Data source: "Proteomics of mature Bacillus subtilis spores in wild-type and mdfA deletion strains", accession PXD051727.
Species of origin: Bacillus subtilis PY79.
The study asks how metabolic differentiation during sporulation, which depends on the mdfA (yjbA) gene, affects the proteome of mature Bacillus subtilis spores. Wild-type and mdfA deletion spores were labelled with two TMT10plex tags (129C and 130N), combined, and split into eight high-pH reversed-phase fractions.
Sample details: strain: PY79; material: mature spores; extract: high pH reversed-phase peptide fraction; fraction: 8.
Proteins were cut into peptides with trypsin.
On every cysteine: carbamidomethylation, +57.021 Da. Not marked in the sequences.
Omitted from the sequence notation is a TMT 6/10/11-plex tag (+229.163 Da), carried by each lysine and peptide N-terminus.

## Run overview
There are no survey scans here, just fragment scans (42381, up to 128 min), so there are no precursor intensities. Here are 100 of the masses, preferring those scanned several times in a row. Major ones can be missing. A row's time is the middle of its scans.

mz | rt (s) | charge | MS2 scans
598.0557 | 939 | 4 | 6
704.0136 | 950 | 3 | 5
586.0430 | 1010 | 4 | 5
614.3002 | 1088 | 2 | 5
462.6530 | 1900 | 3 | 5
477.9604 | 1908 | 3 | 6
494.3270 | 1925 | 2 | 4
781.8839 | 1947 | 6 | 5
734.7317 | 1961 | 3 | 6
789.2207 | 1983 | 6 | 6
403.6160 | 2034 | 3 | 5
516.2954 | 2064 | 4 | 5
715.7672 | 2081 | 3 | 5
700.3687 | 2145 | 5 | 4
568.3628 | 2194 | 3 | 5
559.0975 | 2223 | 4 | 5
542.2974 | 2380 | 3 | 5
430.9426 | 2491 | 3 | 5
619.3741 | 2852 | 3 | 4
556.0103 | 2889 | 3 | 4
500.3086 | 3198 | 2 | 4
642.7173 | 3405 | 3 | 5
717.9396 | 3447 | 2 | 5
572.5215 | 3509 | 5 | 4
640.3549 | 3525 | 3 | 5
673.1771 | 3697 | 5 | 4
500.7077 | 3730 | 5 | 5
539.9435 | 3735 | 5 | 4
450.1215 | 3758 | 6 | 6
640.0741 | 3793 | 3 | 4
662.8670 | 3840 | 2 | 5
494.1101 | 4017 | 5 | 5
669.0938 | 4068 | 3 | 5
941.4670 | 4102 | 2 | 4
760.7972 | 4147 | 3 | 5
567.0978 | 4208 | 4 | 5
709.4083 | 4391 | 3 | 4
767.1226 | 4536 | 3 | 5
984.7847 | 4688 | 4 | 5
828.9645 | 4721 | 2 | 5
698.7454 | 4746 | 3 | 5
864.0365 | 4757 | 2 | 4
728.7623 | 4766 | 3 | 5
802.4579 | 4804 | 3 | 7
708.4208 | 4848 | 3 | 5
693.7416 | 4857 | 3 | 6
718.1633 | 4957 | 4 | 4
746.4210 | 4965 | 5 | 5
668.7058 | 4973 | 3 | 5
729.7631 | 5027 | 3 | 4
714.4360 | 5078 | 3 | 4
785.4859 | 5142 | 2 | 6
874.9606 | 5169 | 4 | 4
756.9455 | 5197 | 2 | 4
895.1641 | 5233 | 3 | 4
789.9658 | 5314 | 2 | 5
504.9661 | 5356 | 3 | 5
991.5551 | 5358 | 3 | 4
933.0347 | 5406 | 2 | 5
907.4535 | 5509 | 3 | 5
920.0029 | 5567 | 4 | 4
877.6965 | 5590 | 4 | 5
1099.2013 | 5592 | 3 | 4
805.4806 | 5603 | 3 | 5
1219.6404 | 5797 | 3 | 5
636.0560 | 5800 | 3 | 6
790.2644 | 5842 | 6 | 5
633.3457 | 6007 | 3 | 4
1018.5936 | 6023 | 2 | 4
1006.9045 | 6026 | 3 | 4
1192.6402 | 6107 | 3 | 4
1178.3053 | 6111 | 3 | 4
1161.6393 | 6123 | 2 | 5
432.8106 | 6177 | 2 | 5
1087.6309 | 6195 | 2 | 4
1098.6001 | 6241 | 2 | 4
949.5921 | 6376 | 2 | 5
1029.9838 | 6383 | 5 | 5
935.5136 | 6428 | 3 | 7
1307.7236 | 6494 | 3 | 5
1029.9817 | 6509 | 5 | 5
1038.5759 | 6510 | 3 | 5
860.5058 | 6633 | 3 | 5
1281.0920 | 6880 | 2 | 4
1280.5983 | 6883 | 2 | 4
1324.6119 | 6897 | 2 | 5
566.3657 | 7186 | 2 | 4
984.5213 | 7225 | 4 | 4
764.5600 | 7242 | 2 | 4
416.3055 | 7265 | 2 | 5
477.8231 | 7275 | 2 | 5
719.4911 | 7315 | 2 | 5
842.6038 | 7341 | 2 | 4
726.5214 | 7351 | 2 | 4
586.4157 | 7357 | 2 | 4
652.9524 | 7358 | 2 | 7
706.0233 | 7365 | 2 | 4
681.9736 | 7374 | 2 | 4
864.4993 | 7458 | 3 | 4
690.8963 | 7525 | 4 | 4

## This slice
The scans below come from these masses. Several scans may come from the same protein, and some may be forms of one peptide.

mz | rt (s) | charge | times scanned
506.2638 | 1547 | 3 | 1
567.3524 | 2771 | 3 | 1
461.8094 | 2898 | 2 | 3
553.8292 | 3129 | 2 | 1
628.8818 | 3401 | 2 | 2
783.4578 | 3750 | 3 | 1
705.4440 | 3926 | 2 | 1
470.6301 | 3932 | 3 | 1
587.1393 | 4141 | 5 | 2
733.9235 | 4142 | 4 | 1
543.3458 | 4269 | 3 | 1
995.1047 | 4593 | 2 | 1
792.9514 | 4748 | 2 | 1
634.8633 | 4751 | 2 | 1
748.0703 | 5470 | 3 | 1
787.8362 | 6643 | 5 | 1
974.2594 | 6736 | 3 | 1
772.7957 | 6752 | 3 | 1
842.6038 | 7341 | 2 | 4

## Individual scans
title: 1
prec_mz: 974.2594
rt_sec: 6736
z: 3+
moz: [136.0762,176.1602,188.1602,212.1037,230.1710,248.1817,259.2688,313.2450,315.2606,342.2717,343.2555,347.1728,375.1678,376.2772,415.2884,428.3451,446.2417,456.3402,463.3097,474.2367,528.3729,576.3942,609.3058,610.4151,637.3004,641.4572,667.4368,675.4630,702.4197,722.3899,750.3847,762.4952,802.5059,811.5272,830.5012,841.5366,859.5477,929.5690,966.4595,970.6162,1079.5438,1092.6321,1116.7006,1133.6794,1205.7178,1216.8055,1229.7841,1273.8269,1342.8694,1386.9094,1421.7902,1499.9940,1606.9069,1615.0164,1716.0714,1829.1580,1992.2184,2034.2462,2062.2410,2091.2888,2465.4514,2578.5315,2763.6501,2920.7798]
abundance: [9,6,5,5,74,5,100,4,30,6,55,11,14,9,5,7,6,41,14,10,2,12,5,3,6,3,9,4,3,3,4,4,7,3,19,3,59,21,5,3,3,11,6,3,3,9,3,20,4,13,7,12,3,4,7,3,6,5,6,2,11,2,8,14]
Labelled peaks:
y1 +K	376.2772
y2 +S	463.3097
y3 +L	576.3942
y4 +V	675.4630
y5 +S	762.4952
y6 +P	859.5477
y7 +K	1216.8055
y8 +G	1273.8269
y9 +L	1386.9094
y10 +I	1499.9940
y11 +D	1615.0164
y12 +T	1716.0714
y13 +L	1829.1580
y14 +Y	1992.2184
y15 +V	2091.2888
y19	2465.4514
y20 +L	2578.5315
b1 +I	343.2555
b2 +L	456.3402
b4 +PG	610.4151
b5 +G	667.4368
b6 +Y	830.5012
b7 +V	929.5690
b8 +Y	1092.6321
b9 +L	1205.7178
b11 +TD	1421.7902
b15	2062.2410
y6-H2O	841.5366
a1	315.2606
a2	428.3451
a6	802.5059
a15	2034.2462
p	2920.7798
internal-PGG	212.1037
internal-PGGY	375.1678
internal-GK	415.2884
internal-PGGYV	474.2367
internal-LGK	528.3729
internal-PGGYVY	637.3004
internal-ILGK	641.4572
immonium Y	136.0762
whole tag	230.1710
Candidate peptides:
1. ILPGGYVYLTDILGKPSVLSK (prob. 99%)

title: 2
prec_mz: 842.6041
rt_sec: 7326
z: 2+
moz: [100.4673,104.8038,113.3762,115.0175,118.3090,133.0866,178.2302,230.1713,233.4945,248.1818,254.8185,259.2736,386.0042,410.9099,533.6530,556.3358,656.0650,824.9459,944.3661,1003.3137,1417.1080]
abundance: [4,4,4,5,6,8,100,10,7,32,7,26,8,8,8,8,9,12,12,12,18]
Labelled peaks: no assignments
Candidate peptides: unassigned

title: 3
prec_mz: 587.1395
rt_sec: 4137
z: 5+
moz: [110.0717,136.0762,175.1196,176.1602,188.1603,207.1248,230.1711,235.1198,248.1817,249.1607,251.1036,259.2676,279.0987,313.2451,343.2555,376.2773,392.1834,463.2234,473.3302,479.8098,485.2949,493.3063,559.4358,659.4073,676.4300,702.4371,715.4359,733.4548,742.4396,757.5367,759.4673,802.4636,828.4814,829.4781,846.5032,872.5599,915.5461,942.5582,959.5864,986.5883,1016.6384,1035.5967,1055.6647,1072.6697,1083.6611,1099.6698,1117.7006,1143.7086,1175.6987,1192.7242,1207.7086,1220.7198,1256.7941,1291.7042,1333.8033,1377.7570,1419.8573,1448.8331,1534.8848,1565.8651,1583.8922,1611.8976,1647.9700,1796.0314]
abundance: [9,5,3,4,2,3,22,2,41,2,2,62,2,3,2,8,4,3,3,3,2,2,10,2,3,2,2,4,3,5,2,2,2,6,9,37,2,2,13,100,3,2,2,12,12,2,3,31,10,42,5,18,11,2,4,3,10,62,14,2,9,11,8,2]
Labelled peaks:
y1 +R	175.1196
y4 +GSK	676.4300
y9	1207.7086
b1 +L	343.2555
b3 +GK	757.5367
b4 +D	872.5599
b6 +NP	1083.6611
b7 +H	1220.7198
b8 +L	1333.8033
b9 +D	1448.8331
b10 +Y	1611.8976
b12 +IA	1796.0314
y4-NH3	659.4073
y5-CH4SO	759.4673
y6-CH4SO	846.5032
y7-CH4SO	959.5864
y8-CH4SO	1072.6697
y9-CH4SO	1143.7086
y10-CH4SO	1256.7941
y11-CH4SO	1419.8573
y12-CH4SO	1534.8848
y13-CH4SO	1647.9700
b5-NH3^2	485.2949
a6	1055.6647
a7	1192.7242
a10	1583.8922
internal-PH-CO	207.1248
internal-PH	235.1198
internal-DY-CO	251.1036
internal-DY	279.0987
internal-LDY	392.1834
internal-DYIA	463.2234
immonium H	110.0717
immonium Y	136.0762
whole tag	230.1711
Candidate peptides:
1. LGKDNPHLDYIAILSM[+15.9949]GSKR (prob. 99%)

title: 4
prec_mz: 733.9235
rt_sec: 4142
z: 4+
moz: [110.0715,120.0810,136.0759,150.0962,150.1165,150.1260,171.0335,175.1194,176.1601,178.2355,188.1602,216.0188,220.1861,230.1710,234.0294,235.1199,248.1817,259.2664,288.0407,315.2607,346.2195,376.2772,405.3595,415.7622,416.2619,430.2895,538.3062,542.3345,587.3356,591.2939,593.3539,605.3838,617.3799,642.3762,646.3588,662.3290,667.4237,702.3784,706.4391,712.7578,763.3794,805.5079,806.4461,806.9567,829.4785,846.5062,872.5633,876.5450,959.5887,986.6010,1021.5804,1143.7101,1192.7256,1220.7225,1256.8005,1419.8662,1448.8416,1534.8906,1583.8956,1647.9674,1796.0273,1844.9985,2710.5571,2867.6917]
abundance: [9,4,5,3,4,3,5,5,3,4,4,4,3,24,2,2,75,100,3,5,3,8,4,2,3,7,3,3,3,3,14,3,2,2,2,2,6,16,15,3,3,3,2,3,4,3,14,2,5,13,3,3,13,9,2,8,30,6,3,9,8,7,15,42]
Labelled peaks:
y1 +R	175.1194
b4	872.5633
b5 +N	986.6010
b6^2 +P	542.3345
b7 +H	1220.7225
b9 +LD	1448.8416
b10^2 +Y	806.4461
b12 +IA	1796.0273
y6-CH4SO	846.5062
y7-CH4SO	959.5887
y9-CH4SO	1143.7101
y10-CH4SO	1256.8005
y11-CH4SO	1419.8662
y12-CH4SO	1534.8906
y13-CH4SO	1647.9674
a1	315.2607
a7	1192.7256
immonium H	110.0715
immonium Y	136.0759
whole tag	230.1710
Candidate peptides:
1. LGKDNPHLDYIAILSM[+15.9949]GSKR as its M+1 isotope (prob. 85%)

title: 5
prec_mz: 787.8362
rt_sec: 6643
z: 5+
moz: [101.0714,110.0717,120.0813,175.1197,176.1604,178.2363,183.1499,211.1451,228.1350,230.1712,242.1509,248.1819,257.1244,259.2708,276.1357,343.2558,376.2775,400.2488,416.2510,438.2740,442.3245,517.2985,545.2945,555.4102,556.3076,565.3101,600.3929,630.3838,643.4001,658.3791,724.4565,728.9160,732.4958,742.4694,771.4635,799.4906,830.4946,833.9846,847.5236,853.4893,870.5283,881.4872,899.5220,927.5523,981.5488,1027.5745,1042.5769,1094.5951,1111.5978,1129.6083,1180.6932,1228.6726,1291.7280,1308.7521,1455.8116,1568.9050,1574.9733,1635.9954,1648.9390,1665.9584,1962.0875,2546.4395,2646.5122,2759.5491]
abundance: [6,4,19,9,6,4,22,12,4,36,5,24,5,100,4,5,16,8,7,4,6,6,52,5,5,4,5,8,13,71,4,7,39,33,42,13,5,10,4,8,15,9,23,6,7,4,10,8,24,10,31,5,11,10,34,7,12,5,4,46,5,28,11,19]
Labelled peaks:
y1 +R	175.1197
y4 +SLK	732.4958
y5 +D	847.5236
y8 +GYI	1180.6932
y9 +Q	1308.7521
y10 +F	1455.8116
y11 +I	1568.9050
y12 +P	1665.9584
y20	2546.4395
y22 +NV	2759.5491
b1 +W	416.2510
b2 +E	545.2945
b3 +L	658.3791
b4 +L	771.4635
b5 +Q	899.5220
b6 +Q	1027.5745
y5-NH3	830.4946
y9-NH3	1291.7280
y12-NH3	1648.9390
b15-CH4SO	1962.0875
a2	517.2985
a3	630.3838
internal-PI-CO	183.1499
internal-PI	211.1451
internal-IN	228.1350
internal-LQ	242.1509
internal-QQ	257.1244
internal-FQ	276.1357
internal-PINL	438.2740
immonium Q	101.0714
immonium F	120.0813
whole tag	230.1712
Candidate peptides:
1. WELLQQM[+15.9949]NVGTRPINLEPIFQGYIDSLKR as its M+2 isotope (prob. 95%)

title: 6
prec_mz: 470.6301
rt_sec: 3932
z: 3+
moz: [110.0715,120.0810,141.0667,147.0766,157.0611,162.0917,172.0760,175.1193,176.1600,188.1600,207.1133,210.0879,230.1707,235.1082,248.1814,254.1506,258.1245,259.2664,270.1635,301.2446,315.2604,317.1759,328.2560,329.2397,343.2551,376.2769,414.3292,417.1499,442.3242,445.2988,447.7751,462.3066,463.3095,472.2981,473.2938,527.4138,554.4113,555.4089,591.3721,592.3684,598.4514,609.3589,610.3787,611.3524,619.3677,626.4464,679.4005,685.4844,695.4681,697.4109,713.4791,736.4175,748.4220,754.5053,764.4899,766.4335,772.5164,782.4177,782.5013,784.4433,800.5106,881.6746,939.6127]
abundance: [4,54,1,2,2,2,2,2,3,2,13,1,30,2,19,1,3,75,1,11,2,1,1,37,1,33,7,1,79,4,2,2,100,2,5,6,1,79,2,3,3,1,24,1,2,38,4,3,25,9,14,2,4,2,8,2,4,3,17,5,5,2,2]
Labelled peaks:
y1 +K	376.2769
y2 +S	463.3095
y3 +F	610.3787
y4 +S	697.4109
y5 +S	784.4433
b1 +V	329.2397
b2 +I	442.3242
b3 +L	555.4089
b4 +A	626.4464
b5 +S	713.4791
b6 +S	800.5106
y2-H2O	445.2988
y3-H2O	592.3684
y4-H2O	679.4005
y5-H2O	766.4335
b5-H2O	695.4681
b6-H2O	782.5013
a1	301.2446
a2	414.3292
a3	527.4138
a4	598.4514
a5	685.4844
a6	772.5164
internal-SF-CO	207.1133
internal-SF	235.1082
immonium F	120.0810
whole tag	230.1707
Candidate peptides:
1. VILASSFSK (prob. 99%)

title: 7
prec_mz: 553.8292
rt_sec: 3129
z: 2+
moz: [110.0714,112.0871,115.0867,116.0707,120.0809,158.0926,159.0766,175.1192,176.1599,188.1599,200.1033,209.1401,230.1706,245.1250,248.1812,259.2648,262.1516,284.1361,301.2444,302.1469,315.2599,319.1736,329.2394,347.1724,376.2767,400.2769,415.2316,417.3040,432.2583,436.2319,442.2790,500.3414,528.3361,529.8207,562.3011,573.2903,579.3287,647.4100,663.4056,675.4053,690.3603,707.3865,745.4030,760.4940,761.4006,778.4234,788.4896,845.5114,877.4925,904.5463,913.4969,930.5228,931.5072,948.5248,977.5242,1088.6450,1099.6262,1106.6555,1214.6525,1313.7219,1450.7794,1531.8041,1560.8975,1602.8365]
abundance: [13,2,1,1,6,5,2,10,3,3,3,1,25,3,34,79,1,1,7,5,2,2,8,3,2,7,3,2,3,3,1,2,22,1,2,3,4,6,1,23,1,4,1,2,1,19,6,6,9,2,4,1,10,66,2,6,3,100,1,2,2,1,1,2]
Labelled peaks:
y1 +R	175.1192
y2 +S	262.1516
y3 +G	319.1736
y4 +L	432.2583
y5 +F	579.3287
y6 +Q	707.3865
y7 +A	778.4234
b1 +V	329.2394
b2 +A	400.2769
b3 +Q	528.3361
b4 +F	675.4053
b5 +L	788.4896
b6 +G	845.5114
y1-NH3	158.0926
y2-NH3	245.1250
y3-NH3	302.1469
y4-NH3	415.2316
y5-NH3	562.3011
y6-NH3	690.3603
y7-NH3	761.4006
a1	301.2444
a3	500.3414
a4	647.4100
a5	760.4940
p	1106.6555
internal-AQF	347.1724
immonium R-NH3	112.0871
immonium F	120.0809
whole tag	230.1706
Candidate peptides:
1. VAQFLGSR (prob. 99%)

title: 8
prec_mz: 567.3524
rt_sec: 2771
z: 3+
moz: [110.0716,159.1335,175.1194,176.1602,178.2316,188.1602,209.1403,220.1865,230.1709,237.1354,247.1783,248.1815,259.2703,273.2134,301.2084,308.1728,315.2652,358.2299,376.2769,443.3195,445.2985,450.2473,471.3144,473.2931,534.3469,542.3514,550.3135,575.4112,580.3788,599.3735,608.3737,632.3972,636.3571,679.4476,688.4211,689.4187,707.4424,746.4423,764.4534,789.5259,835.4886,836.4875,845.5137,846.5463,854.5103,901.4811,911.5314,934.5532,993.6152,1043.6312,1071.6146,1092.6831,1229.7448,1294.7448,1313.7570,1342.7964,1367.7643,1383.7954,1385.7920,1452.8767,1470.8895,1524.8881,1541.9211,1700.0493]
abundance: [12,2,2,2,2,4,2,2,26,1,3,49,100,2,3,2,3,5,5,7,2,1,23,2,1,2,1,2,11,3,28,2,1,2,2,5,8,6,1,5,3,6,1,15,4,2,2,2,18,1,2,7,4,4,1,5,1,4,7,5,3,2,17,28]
Labelled peaks: no assignments
Candidate peptides: unassigned

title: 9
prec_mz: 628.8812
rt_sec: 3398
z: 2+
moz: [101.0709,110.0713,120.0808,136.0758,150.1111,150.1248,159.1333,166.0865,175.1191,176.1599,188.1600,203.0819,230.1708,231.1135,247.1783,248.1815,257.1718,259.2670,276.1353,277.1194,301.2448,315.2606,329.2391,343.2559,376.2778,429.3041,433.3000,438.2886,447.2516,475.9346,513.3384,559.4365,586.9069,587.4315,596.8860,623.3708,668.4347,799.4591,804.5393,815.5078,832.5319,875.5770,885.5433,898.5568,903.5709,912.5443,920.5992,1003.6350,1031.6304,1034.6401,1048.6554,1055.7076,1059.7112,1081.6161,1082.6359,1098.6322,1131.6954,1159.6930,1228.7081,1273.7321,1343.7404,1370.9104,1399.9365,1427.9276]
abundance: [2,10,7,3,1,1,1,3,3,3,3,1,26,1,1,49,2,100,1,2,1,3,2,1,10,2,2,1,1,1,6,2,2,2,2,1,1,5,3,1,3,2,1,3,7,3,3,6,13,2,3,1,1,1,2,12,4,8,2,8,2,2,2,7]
Labelled peaks:
y1 +R	175.1191
y9	898.5568
b6	799.4591
b7 +L	912.5443
whole tag	230.1708
Candidate peptides:
1. EGVNIGLIGR (prob. 90%)
Probable co-eluting peptide: RLVSFAQQNM[+15.9949]GGGQF, charge 3, m/z 628.99; its peaks: y1 166.0865, b5 832.5319, b6 903.5709, b7 1031.6304, b8 1159.6930, b9 1273.7321

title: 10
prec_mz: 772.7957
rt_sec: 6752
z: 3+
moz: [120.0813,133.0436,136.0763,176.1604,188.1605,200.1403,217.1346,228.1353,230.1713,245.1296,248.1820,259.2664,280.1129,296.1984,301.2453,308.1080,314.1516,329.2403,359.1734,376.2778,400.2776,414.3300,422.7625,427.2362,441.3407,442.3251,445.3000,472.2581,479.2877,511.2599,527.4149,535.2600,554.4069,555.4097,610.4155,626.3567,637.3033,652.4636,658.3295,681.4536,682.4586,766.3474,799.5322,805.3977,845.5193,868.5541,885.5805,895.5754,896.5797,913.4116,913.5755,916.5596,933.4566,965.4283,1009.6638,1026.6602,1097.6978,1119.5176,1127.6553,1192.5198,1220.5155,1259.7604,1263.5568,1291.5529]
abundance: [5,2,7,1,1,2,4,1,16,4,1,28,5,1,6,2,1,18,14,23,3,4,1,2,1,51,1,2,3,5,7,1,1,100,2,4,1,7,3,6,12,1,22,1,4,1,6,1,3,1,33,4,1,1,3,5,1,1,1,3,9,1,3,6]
Labelled peaks:
y6	682.4586
y8 +NV	895.5754
b2 +GI	400.2776
b4 +PL	610.4155
b5 +A	681.4536
immonium Y	136.0763
whole tag	230.1713
y8 iso1	896.5797
Candidate peptides:
1. GIPLAYAAASYLNVPVVIVR as its M+1 isotope (prob. 60%)

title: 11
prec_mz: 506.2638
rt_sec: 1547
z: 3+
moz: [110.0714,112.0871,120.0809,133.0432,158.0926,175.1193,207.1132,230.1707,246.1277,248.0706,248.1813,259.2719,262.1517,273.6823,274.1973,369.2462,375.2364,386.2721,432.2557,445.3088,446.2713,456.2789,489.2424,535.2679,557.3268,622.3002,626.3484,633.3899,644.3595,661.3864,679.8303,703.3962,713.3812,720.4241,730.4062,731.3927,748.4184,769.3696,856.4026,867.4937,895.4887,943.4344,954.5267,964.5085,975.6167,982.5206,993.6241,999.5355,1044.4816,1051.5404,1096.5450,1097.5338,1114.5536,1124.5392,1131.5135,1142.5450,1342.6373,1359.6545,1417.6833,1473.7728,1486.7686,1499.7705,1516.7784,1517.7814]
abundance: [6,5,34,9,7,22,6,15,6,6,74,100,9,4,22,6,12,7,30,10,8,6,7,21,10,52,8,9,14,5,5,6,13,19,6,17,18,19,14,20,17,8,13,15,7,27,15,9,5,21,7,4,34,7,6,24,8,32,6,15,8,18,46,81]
Labelled peaks:
y1 +R	175.1193
y2 +S	262.1517
y3 +L	375.2364
y4 +C	535.2679
y5 +S	622.3002
y6 +F	769.3696
y7 +S	856.4026
y8 +S	943.4344
y9 +T	1044.4816
y10 +S	1131.5135
b1 +R	386.2721
b4 +STS	661.3864
b5 +S	748.4184
b6 +F	895.4887
b7 +S	982.5206
b8 +C	1142.5450
y1-NH3	158.0926
b2-NH3	456.2789
b3-NH3	557.3268
b4-NH3	644.3595
b5-H2O	730.4062
b5-NH3	731.3927
b7-H2O	964.5085
b8-H2O	1124.5392
a2	445.3088
a4	633.3899
a5	720.4241
a6	867.4937
a7	954.5267
a8	1114.5536
p	1516.7784
immonium R-NH3	112.0871
immonium F	120.0809
immonium C(cam)	133.0432
whole tag	230.1707
p iso1	1517.7814
Candidate peptides:
1. RSTSSFSCLSR (prob. 99%)

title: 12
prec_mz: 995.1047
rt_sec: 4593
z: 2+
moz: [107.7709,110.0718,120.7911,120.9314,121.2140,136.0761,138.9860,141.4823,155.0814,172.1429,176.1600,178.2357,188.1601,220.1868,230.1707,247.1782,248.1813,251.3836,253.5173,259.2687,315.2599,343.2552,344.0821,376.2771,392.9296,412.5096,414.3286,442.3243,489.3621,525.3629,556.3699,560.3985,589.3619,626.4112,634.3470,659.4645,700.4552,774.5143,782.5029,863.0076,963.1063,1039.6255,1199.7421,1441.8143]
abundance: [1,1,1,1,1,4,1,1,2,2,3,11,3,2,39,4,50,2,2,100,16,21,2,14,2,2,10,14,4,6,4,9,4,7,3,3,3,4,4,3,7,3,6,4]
Labelled peaks:
y1 +K	376.2771
y2 +L	489.3621
y3 +A	560.3985
y4 +V	659.4645
y11	1199.7421
b1 +I	343.2552
b2 +V	442.3243
b3 +M[+15.9949]	589.3619
b3-CH4SO	525.3629
b4-CH4SO	626.4112
b6-CH4SO	782.5029
a1	315.2599
a2	414.3286
whole tag	230.1707
Candidate peptides:
1. IVM[+15.9949]TVGAGGALNVALK as its M+1 isotope (prob. 99%)

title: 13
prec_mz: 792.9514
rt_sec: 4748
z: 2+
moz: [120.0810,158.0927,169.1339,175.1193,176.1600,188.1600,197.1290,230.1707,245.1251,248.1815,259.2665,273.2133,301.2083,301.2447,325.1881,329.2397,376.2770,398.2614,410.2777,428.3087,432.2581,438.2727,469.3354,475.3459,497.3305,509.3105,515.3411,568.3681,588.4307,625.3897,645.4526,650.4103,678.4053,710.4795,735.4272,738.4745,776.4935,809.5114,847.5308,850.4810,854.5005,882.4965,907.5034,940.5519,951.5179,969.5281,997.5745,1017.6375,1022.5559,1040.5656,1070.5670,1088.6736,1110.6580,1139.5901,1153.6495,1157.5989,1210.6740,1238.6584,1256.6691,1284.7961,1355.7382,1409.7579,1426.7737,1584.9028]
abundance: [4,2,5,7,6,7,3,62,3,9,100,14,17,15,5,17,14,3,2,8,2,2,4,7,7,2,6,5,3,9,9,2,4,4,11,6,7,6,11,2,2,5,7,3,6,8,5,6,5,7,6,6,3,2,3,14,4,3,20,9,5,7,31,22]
Labelled peaks:
y1 +R	175.1193
y4 +GLS	432.2581
y8	850.4810
y9 +G	907.5034
y10 +Y	1070.5670
y11 +S	1157.5989
y12 +V	1256.6691
b1 +V	329.2397
b2 +V	428.3087
b3 +S	515.3411
b4 +Y	678.4053
b5 +G	735.4272
b6 +F	882.4965
b7 +S	969.5281
b8 +A	1040.5656
b9 +L	1153.6495
b10 +G	1210.6740
y1-NH3	158.0927
y2-NH3	245.1251
y11-H2O	1139.5901
y12-H2O	1238.6584
b3-H2O	497.3305
b7-H2O	951.5179
b8-H2O	1022.5559
a1	301.2447
a4	650.4103
a6	854.5005
p	1584.9028
immonium F	120.0810
whole tag	230.1707
Candidate peptides:
1. VVSYGFSALGLSR (prob. 99%)

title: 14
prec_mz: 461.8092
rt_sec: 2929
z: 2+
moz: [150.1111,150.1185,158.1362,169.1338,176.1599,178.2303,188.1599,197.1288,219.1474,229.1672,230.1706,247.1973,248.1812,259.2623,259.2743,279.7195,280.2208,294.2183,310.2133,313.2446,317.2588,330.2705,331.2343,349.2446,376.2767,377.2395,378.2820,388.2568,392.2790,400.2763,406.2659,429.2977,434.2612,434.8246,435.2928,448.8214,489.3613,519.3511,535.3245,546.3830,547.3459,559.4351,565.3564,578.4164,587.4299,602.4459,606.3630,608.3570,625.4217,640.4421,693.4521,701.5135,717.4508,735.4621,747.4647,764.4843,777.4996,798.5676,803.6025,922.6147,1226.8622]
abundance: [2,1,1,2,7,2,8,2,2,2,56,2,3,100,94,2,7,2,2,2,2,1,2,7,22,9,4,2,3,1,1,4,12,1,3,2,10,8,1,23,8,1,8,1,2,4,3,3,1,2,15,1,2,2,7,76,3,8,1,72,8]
Labelled peaks: no assignments
Candidate peptides: no peptide assigned

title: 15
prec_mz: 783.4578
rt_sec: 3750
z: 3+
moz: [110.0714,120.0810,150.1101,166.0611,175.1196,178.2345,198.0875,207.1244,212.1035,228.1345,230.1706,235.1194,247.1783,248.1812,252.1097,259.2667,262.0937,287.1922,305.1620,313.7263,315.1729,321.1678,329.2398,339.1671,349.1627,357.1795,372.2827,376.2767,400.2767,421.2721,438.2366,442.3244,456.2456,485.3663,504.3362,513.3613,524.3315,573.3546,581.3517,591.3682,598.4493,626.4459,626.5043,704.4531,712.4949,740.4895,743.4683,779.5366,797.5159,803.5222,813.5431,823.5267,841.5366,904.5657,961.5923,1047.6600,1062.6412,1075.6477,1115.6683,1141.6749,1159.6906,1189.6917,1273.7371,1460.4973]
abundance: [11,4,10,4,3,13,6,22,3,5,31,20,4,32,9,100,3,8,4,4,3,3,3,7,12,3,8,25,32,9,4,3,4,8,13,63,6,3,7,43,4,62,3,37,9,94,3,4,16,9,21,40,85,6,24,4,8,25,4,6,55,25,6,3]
Labelled peaks:
y1 +K	376.2767
y2 +Q	504.3362
y3 +S	591.3682
y4 +L	704.4531
y5 +V	803.5222
y6 +T	904.5657
y7 +G	961.5923
y8 +T	1062.6412
y9 +P	1159.6906
y10 +N	1273.7371
b1 +G	287.1922
b2 +L	400.2767
b3 +I	513.3613
b4 +L	626.4459
b5 +N	740.4895
b6 +T	841.5366
b8 +PH	1075.6477
b9 +N	1189.6917
y3-H2O	573.3546
y9-H2O	1141.6749
b6-H2O	823.5267
a2	372.2827
a3	485.3663
a4	598.4493
a5	712.4949
a6	813.5431
a8	1047.6600
internal-PH-CO	207.1244
internal-NP	212.1035
internal-LN	228.1345
internal-PH	235.1194
internal-HN	252.1097
internal-PHN	349.1627
internal-PTGT	357.1795
internal-PTGTV	456.2456
immonium H	110.0714
whole tag	230.1706
Candidate peptides:
1. GLILNTPHNPTGTVLSQK (prob. 99%)

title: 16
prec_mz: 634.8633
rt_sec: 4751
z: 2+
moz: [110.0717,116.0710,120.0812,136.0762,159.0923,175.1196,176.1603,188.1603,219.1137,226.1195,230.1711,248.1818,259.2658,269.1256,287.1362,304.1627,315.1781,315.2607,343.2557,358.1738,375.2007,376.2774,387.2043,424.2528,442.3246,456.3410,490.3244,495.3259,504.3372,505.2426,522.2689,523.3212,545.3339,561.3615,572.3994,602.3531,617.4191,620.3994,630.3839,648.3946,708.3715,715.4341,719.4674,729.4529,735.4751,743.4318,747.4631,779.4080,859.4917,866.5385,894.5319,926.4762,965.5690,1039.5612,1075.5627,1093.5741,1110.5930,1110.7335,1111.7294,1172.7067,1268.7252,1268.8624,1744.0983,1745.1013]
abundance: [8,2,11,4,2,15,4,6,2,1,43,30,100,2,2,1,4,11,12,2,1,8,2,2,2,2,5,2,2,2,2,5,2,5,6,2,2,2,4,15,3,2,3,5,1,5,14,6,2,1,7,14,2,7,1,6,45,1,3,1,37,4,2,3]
Labelled peaks:
y1 +R	175.1196
y2 +E	304.1627
y3 +A	375.2007
y4 +F	522.2689
y6 +SV	708.3715
y7 +A	779.4080
y8 +F	926.4762
b1 +L	343.2557
b2 +F	490.3244
b3 +A	561.3615
b4 +S	648.3946
b5 +V	747.4631
b6 +F	894.5319
b7 +A	965.5690
y2-NH3	287.1362
y3-NH3	358.1738
y4-NH3	505.2426
b4-H2O	630.3839
b5-H2O	729.4529
a1	315.2607
a4	620.3994
a5	719.4674
a6	866.5385
p	1268.7252
immonium F	120.0812
whole tag	230.1711
Candidate peptides:
1. LFASVFAER (prob. 99%)

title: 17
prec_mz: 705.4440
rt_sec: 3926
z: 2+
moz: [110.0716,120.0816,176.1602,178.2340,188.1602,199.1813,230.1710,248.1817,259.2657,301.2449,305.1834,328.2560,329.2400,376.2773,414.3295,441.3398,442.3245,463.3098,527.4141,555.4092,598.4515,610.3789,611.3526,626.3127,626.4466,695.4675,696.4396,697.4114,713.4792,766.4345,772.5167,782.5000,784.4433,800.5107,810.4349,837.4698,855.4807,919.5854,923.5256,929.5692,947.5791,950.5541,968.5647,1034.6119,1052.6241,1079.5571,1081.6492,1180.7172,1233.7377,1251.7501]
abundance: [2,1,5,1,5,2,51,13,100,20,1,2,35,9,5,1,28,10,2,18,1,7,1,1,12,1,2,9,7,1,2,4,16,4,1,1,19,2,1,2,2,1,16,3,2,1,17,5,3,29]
The same neutral mass as scan 6, in a different charge state and at about the same time. Shared peaks include that scan's b4, b5, b6, y1, y2, y3, y4 and y5.
Labelled peaks:
y1 +K	376.2773
y2 +S	463.3098
y3 +F	610.3789
y4 +S	697.4114
y5 +S	784.4433
y6 +A	855.4807
y7 +L	968.5647
y8 +I	1081.6492
b1 +V	329.2400
b2 +I	442.3245
b3 +L	555.4092
b4 +A	626.4466
b5 +S	713.4792
b6 +S	800.5107
b7 +F	947.5791
b8 +S	1034.6119
y5-H2O	766.4345
y6-H2O	837.4698
y7-H2O	950.5541
b5-H2O	695.4675
b6-H2O	782.5000
b7-H2O	929.5692
a1	301.2449
a2	414.3295
a3	527.4141
a4	598.4515
a6	772.5167
a7	919.5854
p-H2O^2	696.4396
immonium F	120.0816
whole tag	230.1710
Candidate peptides:
1. VILASSFSK (prob. 99%)

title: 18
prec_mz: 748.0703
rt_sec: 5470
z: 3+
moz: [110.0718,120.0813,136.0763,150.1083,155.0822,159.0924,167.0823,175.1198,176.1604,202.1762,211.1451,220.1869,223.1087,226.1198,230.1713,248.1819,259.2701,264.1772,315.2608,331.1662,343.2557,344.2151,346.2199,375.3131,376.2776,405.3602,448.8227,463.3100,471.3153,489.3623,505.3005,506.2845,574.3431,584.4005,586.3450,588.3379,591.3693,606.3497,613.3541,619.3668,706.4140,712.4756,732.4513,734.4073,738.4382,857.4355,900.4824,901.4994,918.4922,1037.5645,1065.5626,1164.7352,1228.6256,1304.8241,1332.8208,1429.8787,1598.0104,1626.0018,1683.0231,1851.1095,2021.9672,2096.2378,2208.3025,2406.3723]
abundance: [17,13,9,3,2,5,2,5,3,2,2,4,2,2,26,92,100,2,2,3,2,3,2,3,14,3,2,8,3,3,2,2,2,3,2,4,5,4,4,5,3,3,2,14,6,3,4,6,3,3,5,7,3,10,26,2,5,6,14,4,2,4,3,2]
Labelled peaks:
y1 +K	376.2776
y2 +S	463.3100
y3 +Q	591.3693
y4 +F	738.4382
y5 +Y	901.4994
b3 +AGF	505.3005
b4 +T	606.3497
b5 +Q	734.4073
b7 +PS	918.4922
b8 +F	1065.5626
b9 +Y	1228.6256
y3-NH3	574.3431
b4-H2O	588.3379
b7-H2O	900.4824
a5	706.4140
a8	1037.5645
immonium F	120.0813
immonium Y	136.0763
whole tag	230.1713
Candidate peptides:
1. AGFTQPSFYLYFQSK (prob. 99%)

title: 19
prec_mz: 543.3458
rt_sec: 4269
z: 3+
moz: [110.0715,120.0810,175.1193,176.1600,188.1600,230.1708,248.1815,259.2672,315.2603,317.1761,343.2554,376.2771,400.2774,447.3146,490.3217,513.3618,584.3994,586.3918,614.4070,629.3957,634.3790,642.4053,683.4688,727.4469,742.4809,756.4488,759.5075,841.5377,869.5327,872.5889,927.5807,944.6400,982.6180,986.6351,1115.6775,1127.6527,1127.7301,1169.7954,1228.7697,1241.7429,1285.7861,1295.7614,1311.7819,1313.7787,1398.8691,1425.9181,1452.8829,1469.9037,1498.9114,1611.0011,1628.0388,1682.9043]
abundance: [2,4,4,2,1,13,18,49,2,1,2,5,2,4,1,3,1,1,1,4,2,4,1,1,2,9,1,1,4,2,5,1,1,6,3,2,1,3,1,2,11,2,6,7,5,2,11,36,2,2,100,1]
Labelled peaks:
y1 +R	175.1193
y4 +LNK	759.5075
y5 +L	872.5889
y6 +N	986.6351
y7 +E	1115.6775
y8 +I	1228.7697
y9 +G	1285.7861
b1 +L	343.2554
b2 +G	400.2774
b3 +I	513.3618
b4 +E	642.4053
b5 +N	756.4488
b6 +L	869.5327
b7 +L	982.6180
y3-NH3	629.3957
y4-NH3	742.4809
a1	315.2603
a4	614.4070
a6	841.5377
p	1628.0388
whole tag	230.1708
Candidate peptides:
1. LGIENLLNKR (prob. 99%)

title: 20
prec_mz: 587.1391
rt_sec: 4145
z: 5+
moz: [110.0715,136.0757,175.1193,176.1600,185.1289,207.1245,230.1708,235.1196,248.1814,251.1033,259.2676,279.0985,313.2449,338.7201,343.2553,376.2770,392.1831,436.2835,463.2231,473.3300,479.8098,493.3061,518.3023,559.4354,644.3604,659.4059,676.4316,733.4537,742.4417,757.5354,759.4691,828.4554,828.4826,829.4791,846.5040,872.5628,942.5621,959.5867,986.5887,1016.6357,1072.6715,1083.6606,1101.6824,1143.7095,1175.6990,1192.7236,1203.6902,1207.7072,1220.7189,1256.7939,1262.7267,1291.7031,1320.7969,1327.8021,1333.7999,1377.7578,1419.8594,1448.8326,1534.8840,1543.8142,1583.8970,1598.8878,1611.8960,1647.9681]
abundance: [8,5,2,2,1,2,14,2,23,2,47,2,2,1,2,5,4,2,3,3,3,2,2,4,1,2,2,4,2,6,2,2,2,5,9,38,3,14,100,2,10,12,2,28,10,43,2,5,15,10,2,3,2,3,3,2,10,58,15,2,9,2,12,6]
The same precursor as scan 3 and at about the same time. The peaks in common include scan 3's b6, b7, b8, b9, b10, y1, y4 and y9.
Labelled peaks:
y1 +R	175.1193
y4 +GSK	676.4316
y4^2	338.7201
y9	1207.7072
y10 +I	1320.7969
y12 +DY	1598.8878
b1 +L	343.2553
b3 +GK	757.5354
b4 +D	872.5628
b6 +NP	1083.6606
b7 +H	1220.7189
b8 +L	1333.7999
b9 +D	1448.8326
b10 +Y	1611.8960
y4-NH3	659.4059
y5-CH4SO	759.4691
y6-CH4SO	846.5040
y7-CH4SO	959.5867
y8-CH4SO	1072.6715
y9-CH4SO	1143.7095
y10-CH4SO	1256.7939
y11-CH4SO	1419.8594
y12-CH4SO	1534.8840
y13-CH4SO	1647.9681
b7-NH3	1203.6902
a7	1192.7236
a10	1583.8970
internal-IA	185.1289
internal-PH-CO	207.1245
internal-PH	235.1196
internal-DY-CO	251.1033
internal-DY	279.0985
internal-LDY	392.1831
internal-DYIA	463.2231
internal-GKDN	644.3604
immonium H	110.0715
immonium Y	136.0757
whole tag	230.1708
Candidate peptides:
1. LGKDNPHLDYIAILSM[+15.9949]GSKR (prob. 99%)

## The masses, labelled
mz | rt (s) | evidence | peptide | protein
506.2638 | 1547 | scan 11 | RSTSSFSCLSR | KRT2 of Homo sapiens (or a close relative), a contaminant
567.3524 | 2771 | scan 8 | no label | -
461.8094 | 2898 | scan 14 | no label | -
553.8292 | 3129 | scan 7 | VAQFLGSR | yhdR
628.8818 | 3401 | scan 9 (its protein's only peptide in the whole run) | EGVNIGLIGR | yoxD (rests on one peptide)
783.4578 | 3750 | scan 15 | GLILNTPHNPTGTVLSQK | yhdR
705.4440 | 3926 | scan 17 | VILASSFSK | yhdR
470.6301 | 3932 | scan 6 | VILASSFSK | yhdR
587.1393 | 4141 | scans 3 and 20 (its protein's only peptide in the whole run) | LGKDNPHLDYIAILSM[+15.9949]GSKR | nrnB (rests on one peptide)
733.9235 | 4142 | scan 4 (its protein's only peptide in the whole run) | LGKDNPHLDYIAILSM[+15.9949]GSKR as its M+1 isotope | nrnB (rests on one peptide)
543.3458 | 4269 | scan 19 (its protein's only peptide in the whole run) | LGIENLLNKR | yxdL (rests on one peptide)
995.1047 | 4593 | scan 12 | IVM[+15.9949]TVGAGGALNVALK as its M+1 isotope | yhdR
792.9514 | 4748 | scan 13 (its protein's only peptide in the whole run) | VVSYGFSALGLSR | yoaA (rests on one peptide)
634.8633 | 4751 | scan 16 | LFASVFAER | purR
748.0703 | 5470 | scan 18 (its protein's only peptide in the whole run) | AGFTQPSFYLYFQSK | ydgC (rests on one peptide)
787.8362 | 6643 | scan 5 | WELLQQM[+15.9949]NVGTRPINLEPIFQGYIDSLKR as its M+2 isotope | KRT2 of Homo sapiens (or a close relative), a contaminant
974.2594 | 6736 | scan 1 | ILPGGYVYLTDILGKPSVLSK | purR
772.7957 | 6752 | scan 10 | GIPLAYAAASYLNVPVVIVR as its M+1 isotope (uncertain) | purR, if the peptide is right
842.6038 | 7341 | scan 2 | no label | -

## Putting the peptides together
- Scans 1 and 16: 2 peptides of Purine biosynthesis transcriptional repressor PurR (purR, P37551). These scans cover residues 97-117 and 121-129 of its 285 residues. Scan 10 may belong here too.
- Scans 5 and 11: 2 peptides of Keratin, type II cytoskeletal 2 epidermal (KRT2, P35908, Homo sapiens), a common contaminant. These scans cover residues 35-45 and 210-238 of its 639 residues.
- Scans 6, 7, 12, 15 and 17: 4 peptides of Putative aspartate aminotransferase YhdR (yhdR, O07587). These scans cover residues 83-90, 100-115, 171-188 and 235-243 of its 393 residues.